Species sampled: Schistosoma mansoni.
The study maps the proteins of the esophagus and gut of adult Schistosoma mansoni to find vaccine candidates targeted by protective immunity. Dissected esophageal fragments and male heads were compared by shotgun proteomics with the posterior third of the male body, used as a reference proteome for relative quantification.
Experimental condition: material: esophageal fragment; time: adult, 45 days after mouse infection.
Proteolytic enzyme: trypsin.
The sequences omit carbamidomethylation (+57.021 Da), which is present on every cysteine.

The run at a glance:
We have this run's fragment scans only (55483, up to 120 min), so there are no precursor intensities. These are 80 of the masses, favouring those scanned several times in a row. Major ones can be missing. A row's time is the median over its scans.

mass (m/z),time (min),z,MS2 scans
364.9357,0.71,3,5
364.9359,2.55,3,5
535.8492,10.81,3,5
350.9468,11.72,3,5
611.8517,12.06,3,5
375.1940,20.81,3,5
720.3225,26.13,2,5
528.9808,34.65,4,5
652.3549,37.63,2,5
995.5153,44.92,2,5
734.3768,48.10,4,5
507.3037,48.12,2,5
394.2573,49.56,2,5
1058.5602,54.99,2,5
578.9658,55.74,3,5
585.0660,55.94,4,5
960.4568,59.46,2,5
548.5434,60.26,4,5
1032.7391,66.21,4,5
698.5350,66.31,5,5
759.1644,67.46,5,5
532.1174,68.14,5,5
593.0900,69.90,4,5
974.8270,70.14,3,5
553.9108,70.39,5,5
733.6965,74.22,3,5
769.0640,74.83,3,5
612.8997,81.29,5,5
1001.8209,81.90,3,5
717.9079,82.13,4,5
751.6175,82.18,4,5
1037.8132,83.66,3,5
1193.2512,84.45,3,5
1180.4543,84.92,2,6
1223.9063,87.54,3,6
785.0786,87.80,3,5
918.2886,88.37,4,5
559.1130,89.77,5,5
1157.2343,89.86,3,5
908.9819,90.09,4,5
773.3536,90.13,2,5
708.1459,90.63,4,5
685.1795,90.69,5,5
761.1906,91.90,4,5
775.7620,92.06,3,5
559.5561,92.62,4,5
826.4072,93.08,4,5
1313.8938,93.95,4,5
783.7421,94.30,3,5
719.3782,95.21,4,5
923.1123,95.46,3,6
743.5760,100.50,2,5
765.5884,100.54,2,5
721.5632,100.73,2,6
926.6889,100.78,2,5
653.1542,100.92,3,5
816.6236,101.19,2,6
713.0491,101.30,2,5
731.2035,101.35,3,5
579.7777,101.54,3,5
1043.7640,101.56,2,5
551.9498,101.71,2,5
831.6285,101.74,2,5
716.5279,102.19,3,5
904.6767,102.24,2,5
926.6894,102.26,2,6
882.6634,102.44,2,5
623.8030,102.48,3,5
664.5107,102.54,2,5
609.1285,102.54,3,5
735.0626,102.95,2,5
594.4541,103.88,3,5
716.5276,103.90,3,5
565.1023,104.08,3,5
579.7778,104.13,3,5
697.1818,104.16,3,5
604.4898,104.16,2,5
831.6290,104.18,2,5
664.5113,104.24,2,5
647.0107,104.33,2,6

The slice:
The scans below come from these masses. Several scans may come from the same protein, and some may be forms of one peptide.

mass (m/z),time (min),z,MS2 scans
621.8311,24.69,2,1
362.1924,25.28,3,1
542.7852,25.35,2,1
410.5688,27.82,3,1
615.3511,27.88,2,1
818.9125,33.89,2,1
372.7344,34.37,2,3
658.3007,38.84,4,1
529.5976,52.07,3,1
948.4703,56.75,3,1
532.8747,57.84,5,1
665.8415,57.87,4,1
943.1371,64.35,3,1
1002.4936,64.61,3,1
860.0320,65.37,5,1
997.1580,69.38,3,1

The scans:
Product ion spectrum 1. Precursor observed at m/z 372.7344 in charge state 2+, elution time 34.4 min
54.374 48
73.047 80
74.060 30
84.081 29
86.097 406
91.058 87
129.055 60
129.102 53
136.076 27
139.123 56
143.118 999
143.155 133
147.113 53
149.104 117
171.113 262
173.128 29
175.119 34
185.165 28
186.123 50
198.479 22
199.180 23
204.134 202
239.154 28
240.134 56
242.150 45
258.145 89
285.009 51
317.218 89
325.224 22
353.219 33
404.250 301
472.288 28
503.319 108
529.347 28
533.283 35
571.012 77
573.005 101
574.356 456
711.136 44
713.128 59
First choice: GIAVSLGK 0.99
Source protein: Dehydrogenase/reductase SDR family member 1 (A0A5K4F1L1)
Explained peaks:
ion	m/z
imm. K-NH3	84.08
imm. L/I	86.10
y1-H2O	129.10
a2	143.12
y1	147.11
b2	171.11
y2-H2O	186.12
y2	204.13
internal AVS-H2O	240.13
b3	242.15
internal AVS	258.15
y3	317.22
y4	404.25
y5	503.32
y6	574.36

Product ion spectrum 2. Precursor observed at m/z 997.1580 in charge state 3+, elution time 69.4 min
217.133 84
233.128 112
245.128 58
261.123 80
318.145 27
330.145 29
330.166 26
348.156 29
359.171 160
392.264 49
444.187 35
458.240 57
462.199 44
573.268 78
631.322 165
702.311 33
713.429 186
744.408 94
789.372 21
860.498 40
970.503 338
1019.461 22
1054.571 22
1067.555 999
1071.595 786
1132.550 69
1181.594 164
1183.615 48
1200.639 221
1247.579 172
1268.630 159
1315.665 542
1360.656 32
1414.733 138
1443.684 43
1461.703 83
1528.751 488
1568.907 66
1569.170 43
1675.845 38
First choice: DPATEKFETLDITPYSNPPELPEVMR 0.90
Source protein: Putative elongin B (A0A5K4EHA3)
Explained peaks:
ion	m/z
internal PY-CO	233.13
internal PY	261.12
internal PYS-H2O	330.15
internal TLD	330.17
internal PYS	348.16
internal PYSN	462.20
y5	631.32
y6	744.41
b7	789.37
y8	970.50
b9	1019.46
y9	1067.56
b10	1132.55
y10	1181.59
b11	1247.58
y11	1268.63
b12	1360.66
b13-H2O	1443.68
b13	1461.70
y13	1528.75
Apparently also in the isolation window: GYPFNVDEPNFPLTNLR (2+, m/z 996.99): b3 318.15, y6 713.43, y7 860.50, y9 1071.60, y10 1200.64, y11 1315.67, y12 1414.73, y14 1675.85

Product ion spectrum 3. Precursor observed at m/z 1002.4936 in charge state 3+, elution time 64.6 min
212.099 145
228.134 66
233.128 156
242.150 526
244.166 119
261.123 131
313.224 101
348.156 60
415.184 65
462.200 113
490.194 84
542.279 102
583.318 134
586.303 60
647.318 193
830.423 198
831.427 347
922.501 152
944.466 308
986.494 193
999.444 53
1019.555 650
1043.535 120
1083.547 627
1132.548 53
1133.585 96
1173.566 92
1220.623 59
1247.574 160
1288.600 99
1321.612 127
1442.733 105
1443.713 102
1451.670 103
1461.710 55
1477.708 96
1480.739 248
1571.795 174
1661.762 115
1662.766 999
Against scan 2, the neutral mass is about 16.01 Da heavier. Shared peaks include that scan's b10, b11 and b13. Shifted by that mass: scan 2's y5 to 647.32, y8 to 986.49, y9 to 1083.55.
First choice: DPATEKFETLDITPYSNPPELPEVM[+15.9949]R 0.60
Source protein: Putative elongin B (A0A5K4EHA3), if the peptide is right
Explained peaks:
ion	m/z
internal PYS	348.16
internal PYSN	462.20
y9++	542.28
y5-CH4SO	583.32
y5	647.32
y8-CH4SO	922.50
y8	986.49
y9-CH4SO	1019.56
y9	1083.55
b10	1132.55
y10-CH4SO	1133.59
y20-H2O++	1173.57
y11-CH4SO	1220.62
b11	1247.57
b13	1461.71
y13-CH4SO	1480.74

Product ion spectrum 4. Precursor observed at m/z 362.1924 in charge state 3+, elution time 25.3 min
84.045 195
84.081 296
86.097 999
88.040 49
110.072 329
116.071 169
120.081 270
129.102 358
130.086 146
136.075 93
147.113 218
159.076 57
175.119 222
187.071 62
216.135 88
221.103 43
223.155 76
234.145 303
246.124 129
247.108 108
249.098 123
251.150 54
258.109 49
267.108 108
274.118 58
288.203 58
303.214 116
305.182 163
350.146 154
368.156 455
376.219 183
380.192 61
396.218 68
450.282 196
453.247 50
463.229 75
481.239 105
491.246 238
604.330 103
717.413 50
First choice: TEHILDAASK 0.99
Source protein: Dehydrogenase/reductase SDR family member 1 (A0A5K4F1L1)
Explained peaks:
ion	m/z
imm. E-H2O	84.05
imm. K-NH3	84.08
imm. L/I	86.10
imm. D	88.04
imm. H	110.07
y1-H2O	129.10
y1-NH3	130.09
y1	147.11
internal AS	159.08
internal DA	187.07
y2-H2O	216.14
internal HI-CO	223.16
y2	234.15
y5++	246.12
internal EH-H2O	249.10
internal HI	251.15
internal DAA	258.11
internal EH	267.11
y3	305.18
b3-H2O	350.15
b3	368.16
y4	376.22
internal EHI	380.19
a4	453.25
b4-H2O	463.23
b4	481.24
y5	491.25
y6	604.33
y7	717.41

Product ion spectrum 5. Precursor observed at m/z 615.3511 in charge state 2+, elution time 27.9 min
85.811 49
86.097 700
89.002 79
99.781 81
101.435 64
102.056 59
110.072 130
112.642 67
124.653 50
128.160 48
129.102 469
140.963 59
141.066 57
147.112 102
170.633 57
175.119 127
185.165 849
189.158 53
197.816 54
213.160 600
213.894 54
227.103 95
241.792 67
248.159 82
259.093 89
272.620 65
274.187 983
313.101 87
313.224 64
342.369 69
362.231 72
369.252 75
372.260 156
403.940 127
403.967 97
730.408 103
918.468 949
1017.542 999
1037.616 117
First choice: VIVGMAAESPKK 0.99
Source protein: Dehydrogenase/reductase SDR family member 1 (A0A5K4F1L1)
Explained peaks:
ion	m/z
imm. L/I	86.10
imm. E	102.06
y1-H2O	129.10
y1	147.11
a2	185.17
b2	213.16
b4	369.25
y3	372.26
y7	730.41
y9	918.47
y10	1017.54

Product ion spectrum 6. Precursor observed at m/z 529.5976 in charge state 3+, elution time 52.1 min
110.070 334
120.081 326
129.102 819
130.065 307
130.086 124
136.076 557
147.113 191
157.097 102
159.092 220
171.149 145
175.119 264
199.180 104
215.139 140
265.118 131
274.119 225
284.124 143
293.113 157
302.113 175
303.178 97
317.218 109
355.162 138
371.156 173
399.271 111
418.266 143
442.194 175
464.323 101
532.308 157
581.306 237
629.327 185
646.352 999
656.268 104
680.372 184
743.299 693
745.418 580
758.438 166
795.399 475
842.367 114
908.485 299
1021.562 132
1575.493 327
First choice: SPGEAWDVVNNTGLK 0.99
Source protein: Dehydrogenase/reductase SDR family member 1 (A0A5K4F1L1)
Explained peaks:
ion	m/z
y1-H2O	129.10
y1-NH3	130.09
y1	147.11
a2	157.10
imm. W	159.09
internal PGE	284.12
y3	317.22
internal PGEA	355.16
b4	371.16
y4	418.27
b5	442.19
y5	532.31
y6-NH3	629.33
y6	646.35
internal PGEAWD	656.27
b7	743.30
y7	745.42
b8	842.37

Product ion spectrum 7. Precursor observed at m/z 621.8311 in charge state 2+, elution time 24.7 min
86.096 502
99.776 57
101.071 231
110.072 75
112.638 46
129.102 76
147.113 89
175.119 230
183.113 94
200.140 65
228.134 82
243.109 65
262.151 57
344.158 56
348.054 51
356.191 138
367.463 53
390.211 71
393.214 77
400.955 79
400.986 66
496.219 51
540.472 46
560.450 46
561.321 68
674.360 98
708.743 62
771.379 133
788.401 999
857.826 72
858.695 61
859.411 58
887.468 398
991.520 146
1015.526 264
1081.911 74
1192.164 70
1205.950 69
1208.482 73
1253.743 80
First choice: LNQVNNGLQSR 0.99
Source protein: Putative cyln2 (Cytoplasmic linker protein-115) (Clip-115) (A0A3Q0KGG5)
Explained peaks:
ion	m/z
imm. L/I	86.10
imm. Q	101.07
y1	175.12
a2	200.14
b2	228.13
internal NQ	243.11
y2	262.15
b3	356.19
y3	390.21
y6	674.36
y7-NH3	771.38
y7	788.40
y8	887.47
y9	1015.53

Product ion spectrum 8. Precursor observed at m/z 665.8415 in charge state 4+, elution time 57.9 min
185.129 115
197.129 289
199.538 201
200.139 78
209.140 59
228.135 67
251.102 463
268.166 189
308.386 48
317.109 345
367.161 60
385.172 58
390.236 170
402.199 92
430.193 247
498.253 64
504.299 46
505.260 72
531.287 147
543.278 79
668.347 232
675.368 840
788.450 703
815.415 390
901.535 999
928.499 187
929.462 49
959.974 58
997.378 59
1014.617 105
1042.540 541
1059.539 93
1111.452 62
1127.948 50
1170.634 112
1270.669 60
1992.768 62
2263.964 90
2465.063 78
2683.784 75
First choice: AIPVAVDHSNEDEIKNLFHQIDR 0.90
Source protein: Dehydrogenase/reductase SDR family member 1 (A0A5K4F1L1)
Explained peaks:
ion	m/z
b2	185.13
internal PVA	268.17
y4	531.29
y5	668.35
y6	815.42
y7	928.50
y15++	929.46
y8	1042.54
y9	1170.63

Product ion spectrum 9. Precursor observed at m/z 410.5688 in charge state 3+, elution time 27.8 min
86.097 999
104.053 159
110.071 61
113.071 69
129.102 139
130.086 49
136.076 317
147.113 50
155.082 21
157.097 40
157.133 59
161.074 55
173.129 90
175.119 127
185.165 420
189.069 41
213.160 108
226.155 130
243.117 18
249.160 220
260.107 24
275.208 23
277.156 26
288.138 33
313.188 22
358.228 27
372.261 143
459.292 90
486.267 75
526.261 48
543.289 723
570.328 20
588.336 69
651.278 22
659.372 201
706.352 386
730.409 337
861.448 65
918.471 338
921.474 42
Same neutral mass as scan 5, in a different charge state and at about the same time. The peaks in common include that scan's b2, y1, y3, y7 and y9.
First choice: VIVGMAAESPKK 0.99
Source protein: Dehydrogenase/reductase SDR family member 1 (A0A5K4F1L1)
Explained peaks:
ion	m/z
imm. L/I	86.10
imm. M	104.05
y1-H2O	129.10
y1-NH3	130.09
y1	147.11
internal VG	157.10
internal GM-CO	161.07
a2	185.17
internal GM	189.07
b2	213.16
internal PK	226.16
internal GMA	260.11
y2	275.21
internal VGM	288.14
internal SPK	313.19
y3	372.26
y4	459.29
y5-H2O	570.33
y5	588.34
y6	659.37
y7	730.41
y8	861.45
y9	918.47

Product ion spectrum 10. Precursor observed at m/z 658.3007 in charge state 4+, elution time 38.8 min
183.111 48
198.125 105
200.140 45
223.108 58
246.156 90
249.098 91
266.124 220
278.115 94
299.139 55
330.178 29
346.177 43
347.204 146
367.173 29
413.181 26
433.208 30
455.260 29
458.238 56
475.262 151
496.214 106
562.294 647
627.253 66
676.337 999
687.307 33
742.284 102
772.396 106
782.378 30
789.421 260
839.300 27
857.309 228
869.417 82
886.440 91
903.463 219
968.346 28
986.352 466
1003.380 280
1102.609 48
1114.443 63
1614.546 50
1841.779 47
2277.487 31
First choice: HQTEMDDEKSLSYYNLNSQTAR 0.99
Source protein: Putative elongin B (A0A5K4EHA3)
Explained peaks:
ion	m/z
y2	246.16
b2-NH3	249.10
b2	266.12
internal YN	278.12
y3-NH3	330.18
y3	347.20
b3	367.17
y4-NH3	458.24
y4	475.26
b4	496.21
y5	562.29
b5	627.25
y6	676.34
b6	742.28
y7-NH3	772.40
y7	789.42
b7-H2O	839.30
b7	857.31
y8-NH3	886.44
y8	903.46
b8-H2O	968.35
b8	986.35
b9	1114.44
b15	1841.78

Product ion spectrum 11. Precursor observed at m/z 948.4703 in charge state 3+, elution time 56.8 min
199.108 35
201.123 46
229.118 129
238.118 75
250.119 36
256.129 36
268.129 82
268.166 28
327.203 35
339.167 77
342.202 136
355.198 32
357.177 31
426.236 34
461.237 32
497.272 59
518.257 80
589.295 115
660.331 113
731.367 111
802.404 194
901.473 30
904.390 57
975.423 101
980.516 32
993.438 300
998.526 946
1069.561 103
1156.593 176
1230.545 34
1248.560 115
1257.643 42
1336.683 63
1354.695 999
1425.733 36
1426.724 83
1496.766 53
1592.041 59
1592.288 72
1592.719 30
First choice: DLLMSM[+15.9949]GSAAPSAVAAPTSAPVAAAAGGGAEK 0.70 or DLLM[+15.9949]SMGSAAPSAVAAPTSAPVAAAAGGGAEK 0.30
The peaks do not settle the modification site.
Source protein: Large ribosomal subunit protein P1 (G4VJS1)
Explained peaks (top candidate):
ion	m/z
internal PT	199.11
a2	201.12
b2	229.12
internal APS-H2O	238.12
internal APS	256.13
internal APV	268.17
b3	342.20
internal PSAV	355.20
internal APTS	357.18
internal PSAVA	426.24
y5	461.24
internal PSAVAA	497.27
y6	518.26
y7	589.30
y8	660.33
y9	731.37
y10	802.40
y11	901.47
b9-H2O	904.39
b10-H2O	975.42
y12-H2O	980.52
b10	993.44
y12	998.53
y13	1069.56
y14	1156.59
b13-H2O	1230.55
b13	1248.56
y15	1257.64
y16-H2O	1336.68
y16	1354.70
y17	1425.73
y18	1496.77

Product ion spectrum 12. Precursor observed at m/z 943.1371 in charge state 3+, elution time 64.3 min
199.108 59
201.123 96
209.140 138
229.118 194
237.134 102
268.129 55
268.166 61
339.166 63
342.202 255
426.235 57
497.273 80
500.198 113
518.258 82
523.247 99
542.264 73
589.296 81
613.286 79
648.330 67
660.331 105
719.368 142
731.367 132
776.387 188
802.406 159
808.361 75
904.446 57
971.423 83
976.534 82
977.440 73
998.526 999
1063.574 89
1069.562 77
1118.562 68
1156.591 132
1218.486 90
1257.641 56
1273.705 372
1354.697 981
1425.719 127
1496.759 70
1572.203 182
First choice: DLLMSMGSAAPSAVAAPTSAPVAAAAGGGAEK 0.90
Source protein: Large ribosomal subunit protein P1 (G4VJS1)
Explained peaks:
ion	m/z
internal PT	199.11
a2	201.12
b2	229.12
internal APV	268.17
b3	342.20
internal PSAVA	426.24
internal PSAVAA	497.27
y6	518.26
b5-H2O	542.26
y7	589.30
y8	660.33
y9	731.37
y10	802.41
b10	977.44
y12	998.53
y13	1069.56
y14	1156.59
y15	1257.64
y16	1354.70
y17	1425.72
y18	1496.76

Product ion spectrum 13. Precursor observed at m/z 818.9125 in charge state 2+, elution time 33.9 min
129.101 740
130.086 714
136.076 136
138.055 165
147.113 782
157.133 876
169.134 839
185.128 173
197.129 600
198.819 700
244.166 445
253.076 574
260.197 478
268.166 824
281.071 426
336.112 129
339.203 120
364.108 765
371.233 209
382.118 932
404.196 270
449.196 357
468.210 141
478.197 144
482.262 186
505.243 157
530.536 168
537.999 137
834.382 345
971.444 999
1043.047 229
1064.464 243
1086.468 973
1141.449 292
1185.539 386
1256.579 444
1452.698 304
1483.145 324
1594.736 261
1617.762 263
First choice: AIPVAVDHSNEDEIK 0.99
Source protein: Dehydrogenase/reductase SDR family member 1 (A0A5K4F1L1)
Explained peaks:
ion	m/z
y1-H2O	129.10
y1-NH3	130.09
y1	147.11
a2	157.13
b2	185.13
y2	260.20
internal PVA	268.17
y3-H2O	371.23
internal PVAVD	482.26
y7	834.38
y8	971.44
y9	1086.47
y10	1185.54
y11	1256.58
y13	1452.70

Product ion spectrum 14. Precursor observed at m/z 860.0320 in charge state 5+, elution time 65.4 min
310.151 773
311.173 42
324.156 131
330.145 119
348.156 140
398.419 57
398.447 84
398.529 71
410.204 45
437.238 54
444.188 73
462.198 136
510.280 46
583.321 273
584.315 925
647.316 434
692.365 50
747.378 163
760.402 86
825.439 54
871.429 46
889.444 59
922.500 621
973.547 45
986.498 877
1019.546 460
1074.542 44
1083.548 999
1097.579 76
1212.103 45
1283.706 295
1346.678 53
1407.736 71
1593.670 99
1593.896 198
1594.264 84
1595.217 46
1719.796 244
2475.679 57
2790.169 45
First choice: AHTPATLGLCLRDPATEKFETLDITPYSNPPELPEVM[+15.9949]R 0.60
Source protein: Putative elongin B (A0A5K4EHA3), if the peptide is right
Explained peaks:
ion	m/z
b3	310.15
internal PPE	324.16
internal PYS-H2O	330.15
internal PYS	348.16
internal PPEL	437.24
internal PYSN	462.20
y5-CH4SO	583.32
y5	647.32
b7	692.37
y6	760.40
y7-H2O	871.43
y7	889.44
y8-CH4SO	922.50
y8	986.50
y9-CH4SO	1019.55
y9	1083.55

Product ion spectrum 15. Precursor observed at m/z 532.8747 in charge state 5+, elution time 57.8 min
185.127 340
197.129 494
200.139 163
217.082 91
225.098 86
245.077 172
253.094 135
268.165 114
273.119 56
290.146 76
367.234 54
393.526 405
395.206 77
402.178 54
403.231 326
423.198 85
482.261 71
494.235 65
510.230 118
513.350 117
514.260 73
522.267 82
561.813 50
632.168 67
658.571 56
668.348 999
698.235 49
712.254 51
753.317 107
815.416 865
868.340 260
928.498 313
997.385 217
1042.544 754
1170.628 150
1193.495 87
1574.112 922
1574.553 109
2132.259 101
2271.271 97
The same neutral mass as scan 8, at another charge and at about the same time. The peaks in common include scan 8's b2, y5, y6, y7, y8 and y9.
First choice: AIPVAVDHSNEDEIKNLFHQIDR 0.90
Source protein: Dehydrogenase/reductase SDR family member 1 (A0A5K4F1L1)
Explained peaks:
ion	m/z
b2	185.13
internal PV	197.13
internal ED-CO	217.08
internal HS	225.10
internal ED	245.08
internal DH	253.09
internal PVA	268.17
y2-NH3	273.12
y2	290.15
internal PVAV	367.23
y3	403.23
internal AVDH	423.20
internal PVAVD	482.26
internal HQID	494.24
y4-NH3	514.26
y5	668.35
y6	815.42
y7	928.50
y8	1042.54
y9	1170.63

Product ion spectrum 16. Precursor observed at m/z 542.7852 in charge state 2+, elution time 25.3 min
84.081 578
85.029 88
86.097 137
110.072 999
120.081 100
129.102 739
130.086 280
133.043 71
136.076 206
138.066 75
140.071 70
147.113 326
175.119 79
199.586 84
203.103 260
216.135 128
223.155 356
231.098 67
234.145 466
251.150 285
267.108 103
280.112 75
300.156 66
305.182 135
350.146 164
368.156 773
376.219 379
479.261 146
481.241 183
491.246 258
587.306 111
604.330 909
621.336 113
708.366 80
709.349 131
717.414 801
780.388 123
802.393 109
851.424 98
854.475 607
Same neutral mass as scan 4, in a different charge state and at about the same time. Shared peaks include scan 4's b4, y1, y2, y3, y4, y5, y6 and y7.
First choice: TEHILDAASK 0.99
Source protein: Dehydrogenase/reductase SDR family member 1 (A0A5K4F1L1)
Explained peaks:
ion	m/z
imm. K-NH3	84.08
imm. L/I	86.10
imm. H	110.07
y1-H2O	129.10
y1-NH3	130.09
y1	147.11
a2	203.10
y2-H2O	216.14
internal HI-CO	223.16
b2	231.10
y2	234.15
internal HI	251.15
internal EH	267.11
internal LDA	300.16
y3	305.18
b3-H2O	350.15
b3	368.16
y4	376.22
internal HILD	479.26
b4	481.24
y5	491.25
y6-NH3	587.31
y6	604.33
b6	709.35
y7	717.41
b7	780.39
b8	851.42
y8	854.48

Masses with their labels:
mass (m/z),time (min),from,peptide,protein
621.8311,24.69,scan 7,LNQVNNGLQSR,Putative cyln2 (Cytoplasmic linker protein-115) (Clip-115) (A0A3Q0KGG5)
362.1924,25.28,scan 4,TEHILDAASK,Dehydrogenase/reductase SDR family member 1 (A0A5K4F1L1)
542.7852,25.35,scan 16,TEHILDAASK,Dehydrogenase/reductase SDR family member 1 (A0A5K4F1L1)
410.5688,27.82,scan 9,VIVGMAAESPKK,Dehydrogenase/reductase SDR family member 1 (A0A5K4F1L1)
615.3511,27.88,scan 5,VIVGMAAESPKK,Dehydrogenase/reductase SDR family member 1 (A0A5K4F1L1)
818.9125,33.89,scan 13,AIPVAVDHSNEDEIK,Dehydrogenase/reductase SDR family member 1 (A0A5K4F1L1)
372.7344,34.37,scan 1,GIAVSLGK,Dehydrogenase/reductase SDR family member 1 (A0A5K4F1L1)
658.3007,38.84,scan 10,HQTEMDDEKSLSYYNLNSQTAR,Putative elongin B (A0A5K4EHA3)
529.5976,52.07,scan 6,SPGEAWDVVNNTGLK,Dehydrogenase/reductase SDR family member 1 (A0A5K4F1L1)
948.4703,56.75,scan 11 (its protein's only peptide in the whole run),DLLMSM[+15.9949]GSAAPSAVAAPTSAPVAAAAGGGAEK (site uncertain),Large ribosomal subunit protein P1 (G4VJS1) (rests on one peptide)
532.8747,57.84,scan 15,AIPVAVDHSNEDEIKNLFHQIDR,Dehydrogenase/reductase SDR family member 1 (A0A5K4F1L1)
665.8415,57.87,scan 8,AIPVAVDHSNEDEIKNLFHQIDR,Dehydrogenase/reductase SDR family member 1 (A0A5K4F1L1)
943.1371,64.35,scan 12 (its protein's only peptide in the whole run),DLLMSMGSAAPSAVAAPTSAPVAAAAGGGAEK,Large ribosomal subunit protein P1 (G4VJS1) (rests on one peptide)
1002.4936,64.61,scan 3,DPATEKFETLDITPYSNPPELPEVM[+15.9949]R (uncertain),"Putative elongin B (A0A5K4EHA3), if the peptide is right"
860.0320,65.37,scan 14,AHTPATLGLCLRDPATEKFETLDITPYSNPPELPEVM[+15.9949]R (uncertain),"Putative elongin B (A0A5K4EHA3), if the peptide is right"
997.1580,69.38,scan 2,DPATEKFETLDITPYSNPPELPEVMR,Putative elongin B (A0A5K4EHA3)

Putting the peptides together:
- Scans 1, 4, 5, 6, 8, 9, 13, 15 and 16: 6 peptides of Dehydrogenase/reductase SDR family member 1 (A0A5K4F1L1). These scans cover residues 21-28, 65-87, 122-136, 220-229 and 248-259 of its 326 residues.
- Scans 2 and 10: 2 peptides of Putative elongin B (A0A5K4EHA3). These scans cover residues 47-68 and 81-106 of its 125 residues. Scans 3 and 14 may belong here too.